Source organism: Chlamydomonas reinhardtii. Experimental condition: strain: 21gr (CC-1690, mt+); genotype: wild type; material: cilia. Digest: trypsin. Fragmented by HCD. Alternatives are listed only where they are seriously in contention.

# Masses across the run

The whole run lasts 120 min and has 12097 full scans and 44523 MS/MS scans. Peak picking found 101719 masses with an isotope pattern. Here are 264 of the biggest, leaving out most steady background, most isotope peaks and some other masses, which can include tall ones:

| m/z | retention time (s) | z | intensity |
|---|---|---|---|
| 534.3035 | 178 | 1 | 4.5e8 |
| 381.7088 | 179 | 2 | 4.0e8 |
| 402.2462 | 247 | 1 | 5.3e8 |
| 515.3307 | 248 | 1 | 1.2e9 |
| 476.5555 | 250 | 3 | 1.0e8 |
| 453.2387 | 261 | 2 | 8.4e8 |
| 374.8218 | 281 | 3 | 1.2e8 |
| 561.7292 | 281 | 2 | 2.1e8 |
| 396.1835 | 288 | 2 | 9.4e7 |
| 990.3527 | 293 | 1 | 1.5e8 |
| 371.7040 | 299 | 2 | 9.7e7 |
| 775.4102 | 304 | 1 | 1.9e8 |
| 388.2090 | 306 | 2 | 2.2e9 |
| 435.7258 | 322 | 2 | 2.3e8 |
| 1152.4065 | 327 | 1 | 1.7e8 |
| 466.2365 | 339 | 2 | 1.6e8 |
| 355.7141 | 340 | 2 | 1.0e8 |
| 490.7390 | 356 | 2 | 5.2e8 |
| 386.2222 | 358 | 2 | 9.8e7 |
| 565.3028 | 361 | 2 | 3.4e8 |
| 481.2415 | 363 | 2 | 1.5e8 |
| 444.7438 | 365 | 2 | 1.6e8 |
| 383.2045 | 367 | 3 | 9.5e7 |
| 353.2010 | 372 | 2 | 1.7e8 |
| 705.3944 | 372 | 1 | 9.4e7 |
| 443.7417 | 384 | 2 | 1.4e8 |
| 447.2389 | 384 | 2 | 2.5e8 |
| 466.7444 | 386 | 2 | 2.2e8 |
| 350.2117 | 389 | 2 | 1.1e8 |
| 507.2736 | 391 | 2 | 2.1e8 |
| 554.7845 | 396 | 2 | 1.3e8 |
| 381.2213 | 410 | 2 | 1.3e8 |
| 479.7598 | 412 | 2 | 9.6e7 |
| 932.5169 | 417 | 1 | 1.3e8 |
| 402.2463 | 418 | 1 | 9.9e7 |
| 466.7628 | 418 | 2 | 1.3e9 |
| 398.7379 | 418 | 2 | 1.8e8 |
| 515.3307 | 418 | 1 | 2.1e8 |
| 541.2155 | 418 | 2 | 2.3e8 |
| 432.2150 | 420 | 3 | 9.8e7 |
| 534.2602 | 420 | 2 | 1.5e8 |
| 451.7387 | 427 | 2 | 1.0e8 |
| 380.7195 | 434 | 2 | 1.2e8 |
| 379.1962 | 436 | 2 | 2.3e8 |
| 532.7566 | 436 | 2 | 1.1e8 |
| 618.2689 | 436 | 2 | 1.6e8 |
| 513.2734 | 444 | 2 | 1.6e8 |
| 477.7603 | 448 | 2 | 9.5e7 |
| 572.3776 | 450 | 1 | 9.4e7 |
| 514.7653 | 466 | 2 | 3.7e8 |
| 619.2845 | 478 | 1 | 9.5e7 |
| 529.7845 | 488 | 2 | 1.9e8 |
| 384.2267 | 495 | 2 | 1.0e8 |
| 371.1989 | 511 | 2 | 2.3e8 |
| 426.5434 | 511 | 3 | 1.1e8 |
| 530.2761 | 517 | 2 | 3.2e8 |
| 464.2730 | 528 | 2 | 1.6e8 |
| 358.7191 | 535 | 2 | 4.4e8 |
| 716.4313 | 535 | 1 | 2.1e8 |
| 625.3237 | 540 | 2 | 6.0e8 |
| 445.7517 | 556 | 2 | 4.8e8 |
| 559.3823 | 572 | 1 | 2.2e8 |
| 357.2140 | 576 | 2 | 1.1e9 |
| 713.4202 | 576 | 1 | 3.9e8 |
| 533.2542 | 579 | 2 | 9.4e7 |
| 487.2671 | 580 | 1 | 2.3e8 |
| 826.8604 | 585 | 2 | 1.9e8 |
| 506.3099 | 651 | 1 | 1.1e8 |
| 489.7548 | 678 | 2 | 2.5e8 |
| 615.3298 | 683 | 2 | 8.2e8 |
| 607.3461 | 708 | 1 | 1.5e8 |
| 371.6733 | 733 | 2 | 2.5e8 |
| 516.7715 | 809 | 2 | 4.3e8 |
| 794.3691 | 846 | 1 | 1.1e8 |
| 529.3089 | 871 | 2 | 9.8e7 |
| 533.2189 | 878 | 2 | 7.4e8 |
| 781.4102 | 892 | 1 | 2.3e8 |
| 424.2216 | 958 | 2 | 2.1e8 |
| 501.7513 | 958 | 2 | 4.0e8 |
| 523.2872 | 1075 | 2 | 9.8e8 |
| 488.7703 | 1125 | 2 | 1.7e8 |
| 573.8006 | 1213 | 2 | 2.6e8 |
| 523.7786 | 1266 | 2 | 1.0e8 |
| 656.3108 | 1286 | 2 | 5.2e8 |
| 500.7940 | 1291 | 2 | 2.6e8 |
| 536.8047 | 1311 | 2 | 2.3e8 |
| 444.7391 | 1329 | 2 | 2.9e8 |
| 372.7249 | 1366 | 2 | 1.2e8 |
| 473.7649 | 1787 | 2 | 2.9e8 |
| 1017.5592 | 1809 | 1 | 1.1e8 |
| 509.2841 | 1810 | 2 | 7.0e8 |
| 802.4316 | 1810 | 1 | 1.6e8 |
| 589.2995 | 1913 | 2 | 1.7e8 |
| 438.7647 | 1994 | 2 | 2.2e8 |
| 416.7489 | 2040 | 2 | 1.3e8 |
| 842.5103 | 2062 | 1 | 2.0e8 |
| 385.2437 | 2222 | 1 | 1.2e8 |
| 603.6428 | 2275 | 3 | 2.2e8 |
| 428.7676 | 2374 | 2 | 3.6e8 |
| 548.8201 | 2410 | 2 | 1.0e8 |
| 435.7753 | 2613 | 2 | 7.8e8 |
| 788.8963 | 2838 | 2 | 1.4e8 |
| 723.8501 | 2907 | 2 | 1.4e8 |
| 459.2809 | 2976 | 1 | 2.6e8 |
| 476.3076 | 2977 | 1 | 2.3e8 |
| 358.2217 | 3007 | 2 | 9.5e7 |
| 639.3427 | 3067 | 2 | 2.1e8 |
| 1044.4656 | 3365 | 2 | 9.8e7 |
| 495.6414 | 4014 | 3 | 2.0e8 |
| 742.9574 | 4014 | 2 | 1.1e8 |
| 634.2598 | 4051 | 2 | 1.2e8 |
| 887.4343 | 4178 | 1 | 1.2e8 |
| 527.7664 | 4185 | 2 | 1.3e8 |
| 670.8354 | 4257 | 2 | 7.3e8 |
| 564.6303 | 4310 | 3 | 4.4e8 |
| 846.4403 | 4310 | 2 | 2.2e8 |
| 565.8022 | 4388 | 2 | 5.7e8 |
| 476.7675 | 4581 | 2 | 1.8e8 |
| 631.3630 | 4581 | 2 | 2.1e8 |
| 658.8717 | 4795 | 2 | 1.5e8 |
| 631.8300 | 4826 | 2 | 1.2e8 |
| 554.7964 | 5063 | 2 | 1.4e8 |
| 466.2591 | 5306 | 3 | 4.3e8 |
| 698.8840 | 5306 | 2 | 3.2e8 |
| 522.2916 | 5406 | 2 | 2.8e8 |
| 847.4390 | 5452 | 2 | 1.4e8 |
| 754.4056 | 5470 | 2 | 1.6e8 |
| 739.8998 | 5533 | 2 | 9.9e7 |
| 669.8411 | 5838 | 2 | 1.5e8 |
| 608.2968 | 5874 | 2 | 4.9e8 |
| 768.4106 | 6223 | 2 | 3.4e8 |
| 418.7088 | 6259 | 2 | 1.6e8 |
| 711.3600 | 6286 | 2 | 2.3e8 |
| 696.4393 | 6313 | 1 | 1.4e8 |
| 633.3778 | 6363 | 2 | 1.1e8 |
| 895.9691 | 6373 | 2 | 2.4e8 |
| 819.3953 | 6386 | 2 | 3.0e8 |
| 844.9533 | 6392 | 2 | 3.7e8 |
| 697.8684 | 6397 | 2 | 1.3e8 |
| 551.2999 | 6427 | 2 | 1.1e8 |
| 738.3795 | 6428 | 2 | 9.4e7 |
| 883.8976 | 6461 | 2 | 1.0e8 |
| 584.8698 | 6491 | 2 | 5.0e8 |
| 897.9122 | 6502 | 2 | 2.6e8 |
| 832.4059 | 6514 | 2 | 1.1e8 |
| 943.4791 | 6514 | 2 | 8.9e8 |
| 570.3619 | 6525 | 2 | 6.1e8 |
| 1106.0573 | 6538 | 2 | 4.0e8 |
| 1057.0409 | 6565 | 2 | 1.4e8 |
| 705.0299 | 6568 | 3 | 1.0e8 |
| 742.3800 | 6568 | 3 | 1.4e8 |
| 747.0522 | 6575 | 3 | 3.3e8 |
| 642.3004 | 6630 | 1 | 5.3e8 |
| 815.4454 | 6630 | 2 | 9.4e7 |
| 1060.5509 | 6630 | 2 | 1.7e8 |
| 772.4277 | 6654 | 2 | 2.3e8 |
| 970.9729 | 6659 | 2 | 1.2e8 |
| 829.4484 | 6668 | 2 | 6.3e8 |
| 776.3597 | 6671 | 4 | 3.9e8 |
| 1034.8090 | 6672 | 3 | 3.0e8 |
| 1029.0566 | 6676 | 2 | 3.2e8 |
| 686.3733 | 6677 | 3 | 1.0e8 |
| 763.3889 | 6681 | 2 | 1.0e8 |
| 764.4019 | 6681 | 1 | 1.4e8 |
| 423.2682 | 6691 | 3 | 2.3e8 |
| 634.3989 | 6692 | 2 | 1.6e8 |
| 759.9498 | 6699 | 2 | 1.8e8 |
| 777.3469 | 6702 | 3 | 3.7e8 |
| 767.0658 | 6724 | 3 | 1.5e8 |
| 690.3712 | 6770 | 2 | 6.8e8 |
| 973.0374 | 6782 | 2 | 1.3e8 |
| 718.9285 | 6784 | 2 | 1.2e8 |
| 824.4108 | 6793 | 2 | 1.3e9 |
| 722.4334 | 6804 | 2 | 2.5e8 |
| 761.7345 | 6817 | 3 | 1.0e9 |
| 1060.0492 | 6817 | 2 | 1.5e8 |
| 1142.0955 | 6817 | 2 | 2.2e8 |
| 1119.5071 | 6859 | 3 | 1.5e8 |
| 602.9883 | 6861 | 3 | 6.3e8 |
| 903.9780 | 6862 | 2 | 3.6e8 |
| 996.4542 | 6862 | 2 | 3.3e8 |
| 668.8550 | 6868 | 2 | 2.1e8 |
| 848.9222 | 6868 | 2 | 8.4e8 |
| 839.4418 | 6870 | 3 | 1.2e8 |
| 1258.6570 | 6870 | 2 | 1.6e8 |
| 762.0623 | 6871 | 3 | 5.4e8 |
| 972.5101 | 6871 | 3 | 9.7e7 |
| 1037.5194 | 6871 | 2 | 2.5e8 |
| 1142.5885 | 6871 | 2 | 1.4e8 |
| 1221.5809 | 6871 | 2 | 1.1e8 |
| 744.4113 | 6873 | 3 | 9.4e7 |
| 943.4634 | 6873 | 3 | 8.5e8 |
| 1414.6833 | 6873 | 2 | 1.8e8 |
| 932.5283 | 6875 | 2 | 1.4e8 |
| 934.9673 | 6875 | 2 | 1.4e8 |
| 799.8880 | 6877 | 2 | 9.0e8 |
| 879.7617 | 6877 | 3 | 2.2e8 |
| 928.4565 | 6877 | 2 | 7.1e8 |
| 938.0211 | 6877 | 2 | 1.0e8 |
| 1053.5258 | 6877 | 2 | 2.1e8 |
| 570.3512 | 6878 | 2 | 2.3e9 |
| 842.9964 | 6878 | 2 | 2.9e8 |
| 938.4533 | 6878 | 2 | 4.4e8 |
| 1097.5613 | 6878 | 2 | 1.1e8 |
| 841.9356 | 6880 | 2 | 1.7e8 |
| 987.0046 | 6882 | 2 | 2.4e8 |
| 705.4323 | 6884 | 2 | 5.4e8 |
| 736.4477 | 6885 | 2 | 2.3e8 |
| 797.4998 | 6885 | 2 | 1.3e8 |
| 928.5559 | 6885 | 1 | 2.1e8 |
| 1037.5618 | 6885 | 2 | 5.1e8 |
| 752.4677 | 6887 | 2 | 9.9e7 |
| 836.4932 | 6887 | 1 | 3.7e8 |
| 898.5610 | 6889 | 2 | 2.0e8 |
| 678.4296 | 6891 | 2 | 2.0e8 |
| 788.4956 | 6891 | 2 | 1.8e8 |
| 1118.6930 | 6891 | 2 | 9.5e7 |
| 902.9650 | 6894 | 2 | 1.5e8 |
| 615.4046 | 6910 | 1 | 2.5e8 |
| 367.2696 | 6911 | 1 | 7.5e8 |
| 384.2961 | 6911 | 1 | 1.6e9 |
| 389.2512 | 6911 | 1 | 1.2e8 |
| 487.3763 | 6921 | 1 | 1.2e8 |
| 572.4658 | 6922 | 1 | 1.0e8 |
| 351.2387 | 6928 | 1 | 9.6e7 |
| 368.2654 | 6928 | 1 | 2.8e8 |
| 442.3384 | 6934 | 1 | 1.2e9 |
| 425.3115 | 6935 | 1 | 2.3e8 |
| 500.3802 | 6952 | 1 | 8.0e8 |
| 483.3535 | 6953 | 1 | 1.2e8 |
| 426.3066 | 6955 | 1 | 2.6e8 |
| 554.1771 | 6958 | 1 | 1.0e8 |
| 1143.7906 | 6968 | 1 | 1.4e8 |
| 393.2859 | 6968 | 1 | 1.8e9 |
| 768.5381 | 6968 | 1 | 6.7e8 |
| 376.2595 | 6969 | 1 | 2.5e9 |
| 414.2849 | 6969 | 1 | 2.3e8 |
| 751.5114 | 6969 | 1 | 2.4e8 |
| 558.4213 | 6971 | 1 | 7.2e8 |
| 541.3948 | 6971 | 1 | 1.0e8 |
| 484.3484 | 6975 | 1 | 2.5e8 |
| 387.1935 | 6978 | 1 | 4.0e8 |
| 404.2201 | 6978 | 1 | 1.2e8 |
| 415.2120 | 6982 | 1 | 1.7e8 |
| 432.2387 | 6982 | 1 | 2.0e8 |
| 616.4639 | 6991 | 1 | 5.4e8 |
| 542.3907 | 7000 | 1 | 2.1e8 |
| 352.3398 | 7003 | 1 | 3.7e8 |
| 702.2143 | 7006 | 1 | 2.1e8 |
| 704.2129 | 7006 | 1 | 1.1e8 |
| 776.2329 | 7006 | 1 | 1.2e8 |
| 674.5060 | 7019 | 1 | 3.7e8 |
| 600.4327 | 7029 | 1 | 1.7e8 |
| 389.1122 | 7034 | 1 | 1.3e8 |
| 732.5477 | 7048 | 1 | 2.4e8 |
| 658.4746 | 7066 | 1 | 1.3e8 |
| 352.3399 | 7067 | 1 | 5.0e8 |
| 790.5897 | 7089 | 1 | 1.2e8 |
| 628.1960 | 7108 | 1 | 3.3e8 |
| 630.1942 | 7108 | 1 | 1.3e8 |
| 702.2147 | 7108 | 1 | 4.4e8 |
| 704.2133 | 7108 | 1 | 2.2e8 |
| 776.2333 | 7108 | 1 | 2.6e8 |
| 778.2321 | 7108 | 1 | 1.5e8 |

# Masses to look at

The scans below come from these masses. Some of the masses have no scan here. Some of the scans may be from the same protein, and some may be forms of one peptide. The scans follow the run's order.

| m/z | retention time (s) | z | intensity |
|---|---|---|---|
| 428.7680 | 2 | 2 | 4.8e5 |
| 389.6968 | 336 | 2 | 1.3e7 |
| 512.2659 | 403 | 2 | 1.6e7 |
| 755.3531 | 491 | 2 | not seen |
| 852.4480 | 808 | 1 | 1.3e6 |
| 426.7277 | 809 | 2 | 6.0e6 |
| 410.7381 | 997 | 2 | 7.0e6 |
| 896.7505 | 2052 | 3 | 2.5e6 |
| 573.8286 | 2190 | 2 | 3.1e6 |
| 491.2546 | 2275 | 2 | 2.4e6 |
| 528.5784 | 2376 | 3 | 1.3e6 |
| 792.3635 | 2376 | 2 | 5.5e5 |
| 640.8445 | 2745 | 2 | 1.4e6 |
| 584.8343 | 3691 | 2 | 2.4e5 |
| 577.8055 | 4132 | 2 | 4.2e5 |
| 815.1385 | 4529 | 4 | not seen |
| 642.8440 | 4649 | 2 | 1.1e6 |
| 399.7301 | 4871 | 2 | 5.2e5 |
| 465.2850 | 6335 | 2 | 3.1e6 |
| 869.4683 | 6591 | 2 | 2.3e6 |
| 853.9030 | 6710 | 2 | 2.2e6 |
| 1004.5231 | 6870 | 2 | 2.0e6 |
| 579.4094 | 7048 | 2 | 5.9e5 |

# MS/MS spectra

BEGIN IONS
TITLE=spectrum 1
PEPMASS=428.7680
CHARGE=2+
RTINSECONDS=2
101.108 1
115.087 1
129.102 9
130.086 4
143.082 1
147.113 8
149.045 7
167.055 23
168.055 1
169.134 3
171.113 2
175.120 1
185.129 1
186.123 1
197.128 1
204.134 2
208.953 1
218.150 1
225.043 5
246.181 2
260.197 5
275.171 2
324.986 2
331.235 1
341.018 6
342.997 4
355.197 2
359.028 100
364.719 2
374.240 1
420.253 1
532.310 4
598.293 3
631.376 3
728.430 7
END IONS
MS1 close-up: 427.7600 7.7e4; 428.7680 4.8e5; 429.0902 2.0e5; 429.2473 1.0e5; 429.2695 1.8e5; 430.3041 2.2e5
Best match: KPVSAVGAK (99%)
Annotation: 147.11 is y1, 218.15 is y2, 275.17 is y3, 374.24 is y4, 532.31 is y6, 631.38 is y7, 728.43 is y8, 364.72 is y8^2+, 129.10 is y1-H2O, 130.09 is y1-NH3, 101.11 is a1, 420.25 is precursor-NH3^2+

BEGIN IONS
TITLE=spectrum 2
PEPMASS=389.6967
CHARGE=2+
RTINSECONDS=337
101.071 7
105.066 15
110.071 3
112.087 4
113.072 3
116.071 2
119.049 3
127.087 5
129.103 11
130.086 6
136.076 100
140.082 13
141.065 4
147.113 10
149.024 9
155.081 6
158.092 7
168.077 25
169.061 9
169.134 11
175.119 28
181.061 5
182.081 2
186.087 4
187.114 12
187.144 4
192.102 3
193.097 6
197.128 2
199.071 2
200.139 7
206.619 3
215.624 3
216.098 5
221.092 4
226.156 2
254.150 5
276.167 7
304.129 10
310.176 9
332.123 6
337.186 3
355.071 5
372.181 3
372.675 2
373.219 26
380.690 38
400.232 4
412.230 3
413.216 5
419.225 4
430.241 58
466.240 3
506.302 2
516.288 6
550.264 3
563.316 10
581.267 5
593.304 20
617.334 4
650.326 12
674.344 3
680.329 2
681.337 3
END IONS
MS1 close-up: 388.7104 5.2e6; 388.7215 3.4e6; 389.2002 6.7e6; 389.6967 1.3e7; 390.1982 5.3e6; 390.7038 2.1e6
Best match: QGYGPTR (99%)
Annotation: 175.12 is y1, 276.17 is y2, 373.22 is y3, 430.24 is y4, 215.62 is y4^2+, 593.30 is y5, 650.33 is y6, 186.09 is b2, 412.23 is y4-H2O, 413.22 is y4-NH3, 206.62 is y4-H2O^2+, 168.08 is b2-H2O, 169.06 is b2-NH3, 332.12 is b3-NH3, 101.07 is a1, 158.09 is a2, 380.69 is precursor-H2O^2+, 127.09 is int(GP-CO), 155.08 is int(GP), 193.10 is int(GY-CO), 221.09 is int(GY), 112.09 is R-NH3 immonium, 136.08 is Y immonium

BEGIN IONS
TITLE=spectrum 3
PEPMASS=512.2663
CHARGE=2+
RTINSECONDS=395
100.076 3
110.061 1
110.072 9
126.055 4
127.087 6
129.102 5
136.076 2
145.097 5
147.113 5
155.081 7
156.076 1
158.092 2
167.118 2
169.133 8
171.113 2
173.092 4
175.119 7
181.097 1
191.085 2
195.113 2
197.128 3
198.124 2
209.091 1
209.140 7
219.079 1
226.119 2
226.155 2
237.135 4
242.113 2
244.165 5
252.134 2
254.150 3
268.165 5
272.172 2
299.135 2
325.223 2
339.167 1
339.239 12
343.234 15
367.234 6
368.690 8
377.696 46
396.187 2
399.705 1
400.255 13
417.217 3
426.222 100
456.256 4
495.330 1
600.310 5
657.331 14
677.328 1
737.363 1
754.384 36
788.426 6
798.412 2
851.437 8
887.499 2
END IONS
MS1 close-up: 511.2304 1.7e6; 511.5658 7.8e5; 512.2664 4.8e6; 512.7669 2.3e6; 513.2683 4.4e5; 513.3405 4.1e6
Best match: ATPPGSGPPSR (99%)
Annotation: 175.12 is y1, 456.26 is y4, 600.31 is y6, 657.33 is y7, 754.38 is y8, 377.70 is y8^2+, 851.44 is y9, 426.22 is y9^2+, 173.09 is b2, 158.09 is y1-NH3, 737.36 is y8-NH3, 368.69 is y8-H2O^2+, 417.22 is y9-H2O^2+, 155.08 is b2-H2O, 252.13 is b3-H2O, 145.10 is a2, 167.12 is int(PP-CO), 195.11 is int(PP), 242.11 is int(PGS), 299.14 is int(PGSG), 339.17 is int(PPGS), 396.19 is int(PPGSG)

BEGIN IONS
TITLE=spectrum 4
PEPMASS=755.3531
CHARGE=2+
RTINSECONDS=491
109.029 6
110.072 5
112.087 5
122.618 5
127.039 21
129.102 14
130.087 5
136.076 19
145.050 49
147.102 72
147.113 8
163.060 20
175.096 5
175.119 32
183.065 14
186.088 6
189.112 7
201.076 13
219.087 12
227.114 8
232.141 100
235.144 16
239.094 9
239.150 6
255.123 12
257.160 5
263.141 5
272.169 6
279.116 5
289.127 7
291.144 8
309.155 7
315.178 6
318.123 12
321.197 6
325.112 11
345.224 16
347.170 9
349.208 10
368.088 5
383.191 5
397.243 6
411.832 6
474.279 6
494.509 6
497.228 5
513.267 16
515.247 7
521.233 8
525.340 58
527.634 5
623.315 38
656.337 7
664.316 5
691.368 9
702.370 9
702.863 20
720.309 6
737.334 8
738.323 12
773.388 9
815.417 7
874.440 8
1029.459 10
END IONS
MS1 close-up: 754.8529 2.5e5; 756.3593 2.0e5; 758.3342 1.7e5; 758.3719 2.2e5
Best match: not identified

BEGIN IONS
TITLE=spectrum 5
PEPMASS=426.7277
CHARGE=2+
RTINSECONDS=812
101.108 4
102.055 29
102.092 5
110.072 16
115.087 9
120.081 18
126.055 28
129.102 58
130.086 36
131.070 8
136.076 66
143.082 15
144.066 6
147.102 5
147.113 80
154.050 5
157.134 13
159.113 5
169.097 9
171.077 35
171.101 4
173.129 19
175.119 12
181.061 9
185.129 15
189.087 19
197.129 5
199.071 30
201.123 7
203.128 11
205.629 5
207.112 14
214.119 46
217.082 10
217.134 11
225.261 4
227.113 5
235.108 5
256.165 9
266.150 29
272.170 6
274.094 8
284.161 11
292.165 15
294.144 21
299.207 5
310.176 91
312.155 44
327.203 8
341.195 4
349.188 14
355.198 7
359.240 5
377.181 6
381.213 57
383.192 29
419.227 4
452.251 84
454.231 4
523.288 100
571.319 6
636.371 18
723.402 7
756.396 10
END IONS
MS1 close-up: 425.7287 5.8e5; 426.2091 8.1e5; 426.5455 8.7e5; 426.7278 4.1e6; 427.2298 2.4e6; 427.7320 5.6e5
Best match: ESLAAAYK (99%)
Annotation: 147.11 is y1, 310.18 is y2, 381.21 is y3, 452.25 is y4, 523.29 is y5, 636.37 is y6, 723.40 is y7, 217.08 is b2, 129.10 is y1-H2O, 130.09 is y1-NH3, 292.17 is y2-H2O, 199.07 is b2-H2O, 312.16 is b3-H2O, 383.19 is b4-H2O, 454.23 is b5-H2O, 102.06 is a1, 189.09 is a2, 115.09 is int(AA-CO), 143.08 is int(AA), 157.13 is int(LA-CO), 173.13 is int(SL-CO), 185.13 is int(LA), 201.12 is int(SL), 207.11 is int(AY-CO), 214.12 is int(AAA), 235.11 is int(AY), 256.17 is int(LAA), 327.20 is int(LAAA), 377.18 is int(AAAY), 101.11 is K immonium, 136.08 is Y immonium

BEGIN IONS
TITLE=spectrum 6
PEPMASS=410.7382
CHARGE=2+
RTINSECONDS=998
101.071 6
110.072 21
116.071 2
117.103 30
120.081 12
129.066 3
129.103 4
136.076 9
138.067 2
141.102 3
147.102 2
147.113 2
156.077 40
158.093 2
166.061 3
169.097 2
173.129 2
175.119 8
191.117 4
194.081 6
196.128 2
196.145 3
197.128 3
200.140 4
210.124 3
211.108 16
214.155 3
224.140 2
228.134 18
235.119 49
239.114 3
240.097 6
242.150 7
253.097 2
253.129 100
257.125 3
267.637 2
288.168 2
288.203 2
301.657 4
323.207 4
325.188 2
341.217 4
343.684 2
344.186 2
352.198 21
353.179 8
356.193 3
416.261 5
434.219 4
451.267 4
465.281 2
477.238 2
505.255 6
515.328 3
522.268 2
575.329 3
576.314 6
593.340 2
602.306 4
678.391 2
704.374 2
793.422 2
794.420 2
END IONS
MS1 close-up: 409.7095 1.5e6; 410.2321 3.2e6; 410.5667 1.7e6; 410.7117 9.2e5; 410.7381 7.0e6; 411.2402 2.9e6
Best match: HTLLLSH (35%) / NIAAYLR (5%)
The evidence is split between these peptides.
Annotation under the best match: 156.08 is y1, 356.19 is y3, 239.11 is b2, 352.20 is b3, 465.28 is b4, 138.07 is y1-H2O, 451.27 is y4-H2O, 224.14 is b4-H2O^2+, 110.07 is H immonium

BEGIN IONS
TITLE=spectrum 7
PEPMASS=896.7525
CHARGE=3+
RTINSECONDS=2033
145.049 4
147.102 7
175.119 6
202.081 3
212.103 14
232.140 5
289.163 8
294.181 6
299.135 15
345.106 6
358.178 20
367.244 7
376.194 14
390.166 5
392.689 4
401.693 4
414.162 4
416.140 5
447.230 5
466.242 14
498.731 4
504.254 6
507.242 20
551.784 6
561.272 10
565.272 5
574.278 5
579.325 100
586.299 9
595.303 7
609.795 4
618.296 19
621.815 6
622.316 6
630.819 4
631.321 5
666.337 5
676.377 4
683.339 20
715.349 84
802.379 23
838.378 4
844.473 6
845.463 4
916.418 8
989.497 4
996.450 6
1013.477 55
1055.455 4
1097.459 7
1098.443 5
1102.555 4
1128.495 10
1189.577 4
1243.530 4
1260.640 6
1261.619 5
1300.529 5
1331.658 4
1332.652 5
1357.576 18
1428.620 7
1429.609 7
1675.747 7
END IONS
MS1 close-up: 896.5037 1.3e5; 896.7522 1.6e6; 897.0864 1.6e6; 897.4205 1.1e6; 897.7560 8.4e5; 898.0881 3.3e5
Best match: no reliable match

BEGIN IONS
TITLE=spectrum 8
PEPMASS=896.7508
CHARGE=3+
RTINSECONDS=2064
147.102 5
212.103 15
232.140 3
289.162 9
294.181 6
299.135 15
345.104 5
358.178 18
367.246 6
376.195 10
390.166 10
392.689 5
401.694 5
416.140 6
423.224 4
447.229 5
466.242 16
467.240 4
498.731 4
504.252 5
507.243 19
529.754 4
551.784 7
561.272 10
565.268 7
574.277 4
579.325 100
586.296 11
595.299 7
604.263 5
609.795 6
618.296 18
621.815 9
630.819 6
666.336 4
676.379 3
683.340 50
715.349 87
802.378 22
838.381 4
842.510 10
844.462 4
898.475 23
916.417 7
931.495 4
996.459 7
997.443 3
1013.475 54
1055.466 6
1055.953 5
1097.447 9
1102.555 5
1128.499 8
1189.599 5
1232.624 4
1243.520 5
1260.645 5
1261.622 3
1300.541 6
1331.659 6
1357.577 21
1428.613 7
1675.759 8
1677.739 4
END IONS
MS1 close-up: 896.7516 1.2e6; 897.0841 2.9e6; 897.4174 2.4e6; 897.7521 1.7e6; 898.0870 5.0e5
Best match: no confident match

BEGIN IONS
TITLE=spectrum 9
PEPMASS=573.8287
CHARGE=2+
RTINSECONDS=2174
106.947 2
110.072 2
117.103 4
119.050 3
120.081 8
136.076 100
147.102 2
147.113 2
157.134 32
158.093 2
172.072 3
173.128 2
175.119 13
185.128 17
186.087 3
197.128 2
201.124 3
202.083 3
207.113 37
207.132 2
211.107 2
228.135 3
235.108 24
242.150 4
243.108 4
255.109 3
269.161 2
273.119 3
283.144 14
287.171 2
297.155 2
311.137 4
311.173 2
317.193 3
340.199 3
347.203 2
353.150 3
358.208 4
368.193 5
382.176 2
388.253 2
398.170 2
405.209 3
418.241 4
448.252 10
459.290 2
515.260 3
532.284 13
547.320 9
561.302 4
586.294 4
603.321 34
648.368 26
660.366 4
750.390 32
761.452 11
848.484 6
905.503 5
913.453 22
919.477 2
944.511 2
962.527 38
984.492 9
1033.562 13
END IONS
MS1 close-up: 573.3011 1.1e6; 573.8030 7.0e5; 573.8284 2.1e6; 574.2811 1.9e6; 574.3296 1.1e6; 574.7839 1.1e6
Best match: LAGGSITVTATR (99%)
Annotation: 175.12 is y1, 347.20 is y3, 448.25 is y4, 547.32 is y5, 648.37 is y6, 761.45 is y7, 848.48 is y8, 905.50 is y9, 962.53 is y10, 1033.56 is y11, 185.13 is b2, 242.15 is b3, 158.09 is y1-NH3, 944.51 is y10-H2O, 368.19 is b5-H2O, 157.13 is a2, 186.09 is int(AGG), 202.08 is int(GGS), 273.12 is int(AGGS)
Another precursor seems to contribute: YAYFANTAAR (2+), giving 235.11 is b2, 317.19 is y3, 398.17 is b3, 418.24 is y4, 532.28 is y5, 603.32 is y6, 750.39 is y7, 913.45 is y8, 984.49 is y9

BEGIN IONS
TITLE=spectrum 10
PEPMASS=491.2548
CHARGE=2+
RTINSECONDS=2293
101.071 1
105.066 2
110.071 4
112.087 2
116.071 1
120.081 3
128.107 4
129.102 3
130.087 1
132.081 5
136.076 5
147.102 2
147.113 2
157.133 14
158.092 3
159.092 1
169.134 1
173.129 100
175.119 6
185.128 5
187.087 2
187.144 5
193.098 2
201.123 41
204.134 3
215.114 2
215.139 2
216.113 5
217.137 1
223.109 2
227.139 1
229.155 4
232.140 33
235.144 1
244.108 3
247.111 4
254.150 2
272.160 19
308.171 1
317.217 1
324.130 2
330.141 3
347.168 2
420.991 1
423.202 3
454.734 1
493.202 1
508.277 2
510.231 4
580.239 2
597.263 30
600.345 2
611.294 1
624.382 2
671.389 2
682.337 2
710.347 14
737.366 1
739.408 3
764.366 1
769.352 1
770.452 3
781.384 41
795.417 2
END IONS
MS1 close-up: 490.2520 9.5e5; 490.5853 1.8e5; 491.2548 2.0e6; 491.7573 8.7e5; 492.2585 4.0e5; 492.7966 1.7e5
Best match: SIAISYDGR (99%)
Annotation: 175.12 is y1, 232.14 is y2, 347.17 is y3, 510.23 is y4, 597.26 is y5, 710.35 is y6, 781.38 is y7, 201.12 is b2, 272.16 is b3, 158.09 is y1-NH3, 215.11 is y2-NH3, 330.14 is y3-NH3, 493.20 is y4-NH3, 580.24 is y5-NH3, 254.15 is b3-H2O, 173.13 is a2, 157.13 is int(IA-CO), 185.13 is int(IA), 112.09 is R-NH3 immonium, 136.08 is Y immonium

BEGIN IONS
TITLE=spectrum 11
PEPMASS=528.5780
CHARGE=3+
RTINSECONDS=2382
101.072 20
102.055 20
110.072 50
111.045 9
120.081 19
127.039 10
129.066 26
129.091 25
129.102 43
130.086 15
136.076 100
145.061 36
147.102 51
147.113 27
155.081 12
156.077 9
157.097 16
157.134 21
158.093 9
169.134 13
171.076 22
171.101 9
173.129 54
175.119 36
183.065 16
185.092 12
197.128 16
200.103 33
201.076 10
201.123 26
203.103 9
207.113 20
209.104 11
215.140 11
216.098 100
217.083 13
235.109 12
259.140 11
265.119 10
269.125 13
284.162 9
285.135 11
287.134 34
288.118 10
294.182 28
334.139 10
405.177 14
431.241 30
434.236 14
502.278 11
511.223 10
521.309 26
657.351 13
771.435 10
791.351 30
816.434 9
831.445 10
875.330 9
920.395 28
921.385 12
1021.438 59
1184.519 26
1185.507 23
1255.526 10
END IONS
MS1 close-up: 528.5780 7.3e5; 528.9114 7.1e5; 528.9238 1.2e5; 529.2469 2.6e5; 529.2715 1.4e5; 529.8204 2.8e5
Best match: ISGAAYTEC[Carbamidomethyl]EAHFK (99%)
Annotation: 147.11 is y1, 294.18 is y2, 431.24 is y3, 502.28 is y4, 791.35 is y6, 920.40 is y7, 1021.44 is y8, 511.22 is y8^2+, 201.12 is b2, 129.10 is y1-H2O, 130.09 is y1-NH3, 173.13 is a2, 200.10 is int(GAA), 216.10 is int(SGA), 287.13 is int(SGAA), 102.06 is E immonium, 110.07 is H immonium, 120.08 is F immonium, 136.08 is Y immonium

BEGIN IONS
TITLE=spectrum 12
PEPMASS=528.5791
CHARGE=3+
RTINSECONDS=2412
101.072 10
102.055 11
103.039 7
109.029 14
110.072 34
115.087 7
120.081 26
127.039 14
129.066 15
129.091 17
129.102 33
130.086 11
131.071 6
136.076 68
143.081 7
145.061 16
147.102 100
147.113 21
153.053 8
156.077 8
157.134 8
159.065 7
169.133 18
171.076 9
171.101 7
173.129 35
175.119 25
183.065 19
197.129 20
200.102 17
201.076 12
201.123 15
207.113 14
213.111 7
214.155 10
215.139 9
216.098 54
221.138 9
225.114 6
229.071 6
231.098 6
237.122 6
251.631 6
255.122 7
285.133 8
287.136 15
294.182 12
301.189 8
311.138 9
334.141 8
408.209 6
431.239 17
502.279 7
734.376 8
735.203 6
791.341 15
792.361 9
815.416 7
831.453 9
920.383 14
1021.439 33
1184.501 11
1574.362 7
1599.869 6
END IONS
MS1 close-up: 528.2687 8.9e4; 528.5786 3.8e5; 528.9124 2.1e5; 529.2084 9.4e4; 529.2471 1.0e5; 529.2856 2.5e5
The same precursor as scan 11. The peaks in common include that scan's b2, y1, y2, y3, y4, y6, y7 and y8.
Best match: ISGAAYTEC[Carbamidomethyl]EAHFK (99%)
Annotation: 147.11 is y1, 294.18 is y2, 431.24 is y3, 502.28 is y4, 791.34 is y6, 920.38 is y7, 1021.44 is y8, 1184.50 is y9, 201.12 is b2, 129.10 is y1-H2O, 130.09 is y1-NH3, 173.13 is a2, 792.36 is precursor^2+, 200.10 is int(GAA), 216.10 is int(SGA), 287.14 is int(SGAA), 102.06 is E immonium, 110.07 is H immonium, 120.08 is F immonium, 136.08 is Y immonium

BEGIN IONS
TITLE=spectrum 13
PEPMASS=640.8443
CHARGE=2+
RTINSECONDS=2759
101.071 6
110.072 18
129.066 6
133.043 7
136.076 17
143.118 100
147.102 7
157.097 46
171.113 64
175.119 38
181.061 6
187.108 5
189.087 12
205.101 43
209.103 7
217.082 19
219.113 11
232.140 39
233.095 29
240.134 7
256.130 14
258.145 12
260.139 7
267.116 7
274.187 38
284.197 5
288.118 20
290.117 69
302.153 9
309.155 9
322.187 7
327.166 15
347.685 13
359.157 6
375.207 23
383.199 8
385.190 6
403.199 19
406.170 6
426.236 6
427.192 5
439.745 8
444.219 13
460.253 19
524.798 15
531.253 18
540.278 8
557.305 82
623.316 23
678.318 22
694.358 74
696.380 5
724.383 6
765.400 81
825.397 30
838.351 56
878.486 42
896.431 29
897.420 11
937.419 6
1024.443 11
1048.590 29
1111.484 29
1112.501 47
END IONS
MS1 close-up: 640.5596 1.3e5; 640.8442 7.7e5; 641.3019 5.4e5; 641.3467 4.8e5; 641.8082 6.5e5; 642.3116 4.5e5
Best match: TMGLIAHPGEVR (99%)
Annotation: 175.12 is y1, 274.19 is y2, 460.25 is y4, 557.31 is y5, 694.36 is y6, 347.69 is y6^2+, 765.40 is y7, 383.20 is y7^2+, 878.49 is y8, 439.75 is y8^2+, 1048.59 is y10, 524.80 is y10^2+, 233.10 is b2, 290.12 is b3, 403.20 is b4, 724.38 is b7, 540.28 is y5-NH3, 385.19 is b4-H2O, 205.10 is a2, 375.21 is a4, 209.10 is int(AH), 284.20 is int(GLI), 302.15 is int(MGL), 322.19 is int(IAH), 110.07 is H immonium
Another precursor seems to contribute: AVSEAMAYGVER (2+), giving 171.11 is b2, 258.15 is b3, 623.32 is y5, 825.40 is y7, 896.43 is y8, 1112.50 is y10

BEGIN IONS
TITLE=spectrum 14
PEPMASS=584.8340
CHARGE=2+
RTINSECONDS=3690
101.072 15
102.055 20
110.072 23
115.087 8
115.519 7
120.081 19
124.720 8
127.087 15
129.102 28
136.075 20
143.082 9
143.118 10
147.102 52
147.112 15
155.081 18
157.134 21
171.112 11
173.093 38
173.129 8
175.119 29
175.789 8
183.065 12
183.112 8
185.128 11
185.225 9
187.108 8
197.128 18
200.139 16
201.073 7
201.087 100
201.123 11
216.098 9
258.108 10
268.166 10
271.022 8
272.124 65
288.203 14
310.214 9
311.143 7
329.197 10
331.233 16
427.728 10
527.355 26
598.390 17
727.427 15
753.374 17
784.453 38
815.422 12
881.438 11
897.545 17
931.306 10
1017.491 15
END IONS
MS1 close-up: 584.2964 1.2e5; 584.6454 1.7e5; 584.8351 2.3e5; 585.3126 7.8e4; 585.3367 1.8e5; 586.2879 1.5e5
Best match: AEALGEAPVLAK (99%)
Annotation: 147.11 is y1, 331.23 is y3, 527.36 is y5, 598.39 is y6, 727.43 is y7, 784.45 is y8, 897.55 is y9, 201.09 is b2, 272.12 is b3, 129.10 is y1-H2O, 200.14 is y2-H2O, 201.12 is y2-NH3, 173.09 is a2, 258.11 is int(GEA), 268.17 is int(APV), 310.21 is int(PVL), 102.06 is E immonium

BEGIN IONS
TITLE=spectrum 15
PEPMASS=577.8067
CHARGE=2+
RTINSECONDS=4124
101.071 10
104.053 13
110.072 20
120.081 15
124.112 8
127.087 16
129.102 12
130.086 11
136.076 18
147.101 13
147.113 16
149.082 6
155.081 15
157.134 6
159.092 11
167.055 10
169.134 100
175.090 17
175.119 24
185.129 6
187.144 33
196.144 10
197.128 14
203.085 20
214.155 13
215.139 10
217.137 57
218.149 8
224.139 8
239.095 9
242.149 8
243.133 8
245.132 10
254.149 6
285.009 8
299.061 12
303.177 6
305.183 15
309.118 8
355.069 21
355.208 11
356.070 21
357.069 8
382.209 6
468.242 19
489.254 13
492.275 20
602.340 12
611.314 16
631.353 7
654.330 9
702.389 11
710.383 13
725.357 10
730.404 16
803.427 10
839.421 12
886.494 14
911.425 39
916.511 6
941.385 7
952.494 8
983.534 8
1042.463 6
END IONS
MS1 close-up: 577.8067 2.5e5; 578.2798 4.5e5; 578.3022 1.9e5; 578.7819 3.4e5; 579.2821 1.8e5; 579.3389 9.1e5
Best match: GNPGVQLWGAR (90%)
Annotation: 175.12 is y1, 303.18 is y3, 489.25 is y4, 602.34 is y5, 730.40 is y6, 886.49 is y8, 983.53 is y9, 492.28 is y9^2+, 309.12 is b4-NH3, 101.07 is Q immonium, 159.09 is W immonium
Another precursor seems to contribute: LMGEAWYSAK (2+), giving 147.11 is y1, 218.15 is y2, 245.13 is b2, 305.18 is y3, 468.24 is y4, 725.36 is y6, 911.43 is y8, 1042.46 is y9

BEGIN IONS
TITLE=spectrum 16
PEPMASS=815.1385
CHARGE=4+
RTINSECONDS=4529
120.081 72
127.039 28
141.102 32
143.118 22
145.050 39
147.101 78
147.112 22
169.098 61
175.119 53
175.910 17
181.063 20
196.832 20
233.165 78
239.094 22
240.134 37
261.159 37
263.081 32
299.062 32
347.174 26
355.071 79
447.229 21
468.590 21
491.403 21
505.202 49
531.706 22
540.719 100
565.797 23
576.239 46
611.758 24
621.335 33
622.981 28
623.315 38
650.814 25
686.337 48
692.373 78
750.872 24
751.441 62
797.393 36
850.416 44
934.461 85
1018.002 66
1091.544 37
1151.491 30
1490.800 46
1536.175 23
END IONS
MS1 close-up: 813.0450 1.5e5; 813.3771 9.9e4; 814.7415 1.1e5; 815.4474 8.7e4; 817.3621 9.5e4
Best match: GHHDAVTC[Carbamidomethyl]MAAAPAPAAGAGAAGAGTGPHFATGATR selected as M+1 (60%)
Annotation: 175.12 is y1, 650.81 is y14^2+, 686.34 is y15^2+, 622.98 is y22^3+, 1018.00 is y24^2+, 505.20 is b9^2+, 540.72 is b10^2+, 1151.49 is b11, 576.24 is b11^2+, 611.76 is b12^2+, 531.71 is b10-H2O^2+, 240.13 is int(AAP), 120.08 is F immonium, 623.32 is y22^3+ isotope

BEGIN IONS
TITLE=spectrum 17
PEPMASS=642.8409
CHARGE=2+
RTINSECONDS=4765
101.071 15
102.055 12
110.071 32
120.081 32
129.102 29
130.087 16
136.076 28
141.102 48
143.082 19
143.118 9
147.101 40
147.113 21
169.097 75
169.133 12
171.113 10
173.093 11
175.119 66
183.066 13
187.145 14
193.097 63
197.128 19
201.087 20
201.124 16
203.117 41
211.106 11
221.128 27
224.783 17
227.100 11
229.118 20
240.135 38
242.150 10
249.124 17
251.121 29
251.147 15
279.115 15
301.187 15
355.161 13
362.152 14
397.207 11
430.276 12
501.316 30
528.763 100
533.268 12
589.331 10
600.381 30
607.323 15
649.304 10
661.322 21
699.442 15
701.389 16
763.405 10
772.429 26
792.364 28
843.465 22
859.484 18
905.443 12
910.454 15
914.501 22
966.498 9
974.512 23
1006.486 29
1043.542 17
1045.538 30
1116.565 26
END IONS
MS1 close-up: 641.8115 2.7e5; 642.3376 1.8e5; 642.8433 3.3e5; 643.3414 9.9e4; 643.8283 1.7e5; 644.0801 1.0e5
Best match: APAADC[Carbamidomethyl]VVALAAR (99%)
Annotation: 175.12 is y1, 430.28 is y4, 501.32 is y5, 600.38 is y6, 859.48 is y8, 974.51 is y9, 1045.54 is y10, 607.32 is y12^2+, 169.10 is b2, 240.14 is b3, 141.10 is a2, 355.16 is int(PAAD)

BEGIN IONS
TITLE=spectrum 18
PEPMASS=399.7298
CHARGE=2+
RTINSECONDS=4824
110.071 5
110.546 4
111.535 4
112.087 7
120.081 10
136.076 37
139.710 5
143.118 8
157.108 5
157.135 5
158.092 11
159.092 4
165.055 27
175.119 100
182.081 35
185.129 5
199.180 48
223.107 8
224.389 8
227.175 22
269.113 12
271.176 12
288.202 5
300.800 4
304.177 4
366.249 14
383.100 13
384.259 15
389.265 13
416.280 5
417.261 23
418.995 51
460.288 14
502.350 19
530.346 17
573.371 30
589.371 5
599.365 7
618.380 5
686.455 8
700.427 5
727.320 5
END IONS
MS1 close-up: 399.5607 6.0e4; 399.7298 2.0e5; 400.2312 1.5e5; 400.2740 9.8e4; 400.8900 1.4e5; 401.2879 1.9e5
Best match: no peptide assigned

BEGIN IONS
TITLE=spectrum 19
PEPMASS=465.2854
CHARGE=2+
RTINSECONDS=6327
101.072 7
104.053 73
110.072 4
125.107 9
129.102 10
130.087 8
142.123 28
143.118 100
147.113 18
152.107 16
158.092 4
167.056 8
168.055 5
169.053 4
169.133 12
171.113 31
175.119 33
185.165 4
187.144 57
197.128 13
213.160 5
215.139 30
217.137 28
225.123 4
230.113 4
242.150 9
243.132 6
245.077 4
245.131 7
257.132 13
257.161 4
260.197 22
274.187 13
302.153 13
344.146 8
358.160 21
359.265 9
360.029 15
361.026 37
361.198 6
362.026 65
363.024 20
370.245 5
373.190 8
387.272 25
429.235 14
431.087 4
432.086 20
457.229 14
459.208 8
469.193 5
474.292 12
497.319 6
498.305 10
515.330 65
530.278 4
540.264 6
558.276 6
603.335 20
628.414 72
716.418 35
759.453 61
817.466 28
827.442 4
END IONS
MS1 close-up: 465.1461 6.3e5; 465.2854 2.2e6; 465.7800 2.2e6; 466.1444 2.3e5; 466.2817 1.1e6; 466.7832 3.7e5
Best match: GLMLQLVR (99%)
Annotation: 175.12 is y1, 274.19 is y2, 387.27 is y3, 515.33 is y4, 628.41 is y5, 759.45 is y6, 171.11 is b2, 302.15 is b3, 158.09 is y1-NH3, 257.16 is y2-NH3, 370.25 is y3-NH3, 497.32 is y4-H2O, 498.31 is y4-NH3, 143.12 is a2, 185.17 is int(LV-CO), 213.16 is int(LV), 217.14 is int(LM-CO), 242.15 is int(LQ), 245.13 is int(LM), 373.19 is int(MLQ), 101.07 is Q immonium, 104.05 is M immonium

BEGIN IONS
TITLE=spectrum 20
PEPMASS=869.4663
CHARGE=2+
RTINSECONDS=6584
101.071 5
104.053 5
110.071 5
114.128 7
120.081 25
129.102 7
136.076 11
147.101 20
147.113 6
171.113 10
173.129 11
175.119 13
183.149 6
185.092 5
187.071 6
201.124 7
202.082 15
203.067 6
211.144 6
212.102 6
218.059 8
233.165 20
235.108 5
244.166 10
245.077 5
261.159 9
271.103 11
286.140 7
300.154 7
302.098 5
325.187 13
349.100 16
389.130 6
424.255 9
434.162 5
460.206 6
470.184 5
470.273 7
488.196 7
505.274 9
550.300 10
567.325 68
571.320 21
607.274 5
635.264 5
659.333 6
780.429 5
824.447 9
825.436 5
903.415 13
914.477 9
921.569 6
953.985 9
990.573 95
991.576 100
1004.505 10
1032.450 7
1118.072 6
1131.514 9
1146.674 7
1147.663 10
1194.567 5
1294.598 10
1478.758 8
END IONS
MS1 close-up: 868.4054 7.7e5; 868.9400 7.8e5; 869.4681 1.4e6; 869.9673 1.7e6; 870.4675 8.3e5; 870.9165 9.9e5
Best match: IFSDEGVPINVPPPTR (90%)
Annotation: 175.12 is y1, 470.27 is y4, 567.33 is y5, 780.43 is y7, 990.57 is y9, 1146.67 is y11, 261.16 is b2, 550.30 is y5-NH3, 233.17 is a2, 286.14 is int(EGV), 302.10 is int(DEG), 325.19 is int(PIN), 389.13 is int(SDEG), 424.26 is int(VPIN), 120.08 is F immonium, 991.58 is y9 isotope

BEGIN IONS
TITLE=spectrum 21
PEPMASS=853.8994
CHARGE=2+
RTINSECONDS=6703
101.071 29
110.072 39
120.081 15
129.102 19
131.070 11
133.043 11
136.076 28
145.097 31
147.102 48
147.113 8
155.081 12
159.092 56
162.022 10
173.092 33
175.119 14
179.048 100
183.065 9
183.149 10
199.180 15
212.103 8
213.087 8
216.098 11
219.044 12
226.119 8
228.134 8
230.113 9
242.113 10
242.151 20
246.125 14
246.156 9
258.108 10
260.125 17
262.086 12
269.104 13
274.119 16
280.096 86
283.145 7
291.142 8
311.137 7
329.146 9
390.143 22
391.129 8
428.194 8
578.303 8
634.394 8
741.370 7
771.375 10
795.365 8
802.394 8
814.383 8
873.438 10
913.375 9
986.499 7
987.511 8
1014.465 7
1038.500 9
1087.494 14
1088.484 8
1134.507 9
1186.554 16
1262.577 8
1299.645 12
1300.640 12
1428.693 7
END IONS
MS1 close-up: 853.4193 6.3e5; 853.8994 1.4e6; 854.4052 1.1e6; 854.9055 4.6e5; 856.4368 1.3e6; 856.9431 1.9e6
Best match: TASWYNVAHGVLQTC[Carbamidomethyl] (99%)
Annotation: 179.05 is y1, 280.10 is y2, 814.38 is y7, 173.09 is b2, 260.13 is b3, 1087.49 is b10, 1186.55 is b11, 1299.65 is b12, 262.09 is y2-H2O, 390.14 is y3-H2O, 391.13 is y3-NH3, 155.08 is b2-H2O, 242.11 is b3-H2O, 428.19 is b4-H2O, 145.10 is a2, 212.10 is int(QT-H2O), 230.11 is int(QT), 242.15 is int(LQ), 246.13 is int(SW-CO), 274.12 is int(SW), 101.07 is Q immonium, 110.07 is H immonium, 133.04 is C(cam) immonium, 136.08 is Y immonium, 159.09 is W immonium, 1300.64 is b12 isotope

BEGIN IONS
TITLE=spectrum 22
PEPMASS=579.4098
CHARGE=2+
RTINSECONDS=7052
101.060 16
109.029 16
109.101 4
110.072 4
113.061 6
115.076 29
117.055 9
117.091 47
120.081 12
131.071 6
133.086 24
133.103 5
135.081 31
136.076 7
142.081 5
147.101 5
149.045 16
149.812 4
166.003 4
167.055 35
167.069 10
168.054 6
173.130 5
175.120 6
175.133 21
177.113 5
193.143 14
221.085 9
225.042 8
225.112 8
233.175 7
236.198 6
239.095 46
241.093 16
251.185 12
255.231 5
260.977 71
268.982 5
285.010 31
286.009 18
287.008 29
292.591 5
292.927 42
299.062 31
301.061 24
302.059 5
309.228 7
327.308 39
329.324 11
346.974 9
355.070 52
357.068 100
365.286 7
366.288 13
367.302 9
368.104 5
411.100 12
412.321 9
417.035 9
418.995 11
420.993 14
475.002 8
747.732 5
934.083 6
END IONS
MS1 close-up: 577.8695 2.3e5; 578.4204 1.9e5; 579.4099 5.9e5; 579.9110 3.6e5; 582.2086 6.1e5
Best match: none found

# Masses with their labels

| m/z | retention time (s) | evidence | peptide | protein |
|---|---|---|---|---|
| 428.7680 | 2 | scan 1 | KPVSAVGAK | Central apparatus associated protein C1a-32 (Q45QX5) |
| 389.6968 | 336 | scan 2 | QGYGPTR | Central apparatus associated protein C1a-32 (Q45QX5) |
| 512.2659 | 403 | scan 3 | ATPPGSGPPSR | Uncharacterized protein (A0A2K3CWR1) |
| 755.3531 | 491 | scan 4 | not assigned | - |
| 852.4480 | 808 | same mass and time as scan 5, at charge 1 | ESLAAAYK | Central apparatus associated protein C1a-32 (Q45QX5) |
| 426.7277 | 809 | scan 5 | ESLAAAYK | Central apparatus associated protein C1a-32 (Q45QX5) |
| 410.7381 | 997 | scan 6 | HTLLLSH (only a guess) | Uncharacterized protein (A0A2K3DCV1), if the peptide is right |
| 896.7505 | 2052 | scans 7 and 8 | not assigned | - |
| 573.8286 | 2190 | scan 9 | LAGGSITVTATR | Uncharacterized protein (A0A2K3CWR1) |
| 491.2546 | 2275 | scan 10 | SIAISYDGR | Cilia- and flagella-associated protein 251 (A0A2K3DY12) |
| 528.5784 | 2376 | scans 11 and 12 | ISGAAYTEC[Carbamidomethyl]EAHFK | Central apparatus associated protein C1a-32 (Q45QX5) |
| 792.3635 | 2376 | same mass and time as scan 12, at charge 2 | ISGAAYTEC[Carbamidomethyl]EAHFK | Central apparatus associated protein C1a-32 (Q45QX5) |
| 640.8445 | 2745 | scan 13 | TMGLIAHPGEVR | Cilia- and flagella-associated protein 251 (A0A2K3DY12) |
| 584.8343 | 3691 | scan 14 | AEALGEAPVLAK | Uncharacterized protein (A0A2K3DCV1) |
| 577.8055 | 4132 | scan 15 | GNPGVQLWGAR | Uncharacterized protein (A0A2K3DCV1) |
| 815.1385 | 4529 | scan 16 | GHHDAVTC[Carbamidomethyl]MAAAPAPAAGAGAAGAGTGPHFATGATR selected as M+1 (uncertain) | Uncharacterized protein (A0A2K3DCV1), if the peptide is right |
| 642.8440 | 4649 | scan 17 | APAADC[Carbamidomethyl]VVALAAR | Uncharacterized protein (A0A2K3DCV1) |
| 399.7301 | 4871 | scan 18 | not assigned | - |
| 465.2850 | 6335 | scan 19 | GLMLQLVR | Central apparatus associated protein C1a-32 (Q45QX5) |
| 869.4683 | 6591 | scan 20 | IFSDEGVPINVPPPTR | Uncharacterized protein (A0A2K3CWR1) |
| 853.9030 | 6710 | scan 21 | TASWYNVAHGVLQTC[Carbamidomethyl] | Central apparatus associated protein C1a-32 (Q45QX5) |
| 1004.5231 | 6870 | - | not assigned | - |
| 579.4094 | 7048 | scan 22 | not assigned | - |

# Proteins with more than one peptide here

- Scans 1, 2, 5, 11, 12, 19 and 21: 6 peptides of Central apparatus associated protein C1a-32 (CHLRE_09g389282v5, Q45QX5). These scans cover residues 64-107, 249-256 and 277-285 of its 286 residues.
- Scans 3, 9 and 20: 3 peptides of Uncharacterized protein (CHLRE_15g639100v5, A0A2K3CWR1). These scans cover residues 219-229, 585-596 and 636-651 of its 1070 residues.
- Scans 10 and 13: 2 peptides of Cilia- and flagella-associated protein 251 (CHLRE_03g185650v5, A0A2K3DY12). These scans cover residues 663-683 of its 906 residues.
- Scans 14, 15 and 17: 3 peptides of Uncharacterized protein (CHLRE_09g400312v5, A0A2K3DCV1). These scans cover residues 783-795, 808-819 and 2188-2198 of its 2446 residues. Scans 6 and 16 may belong here too.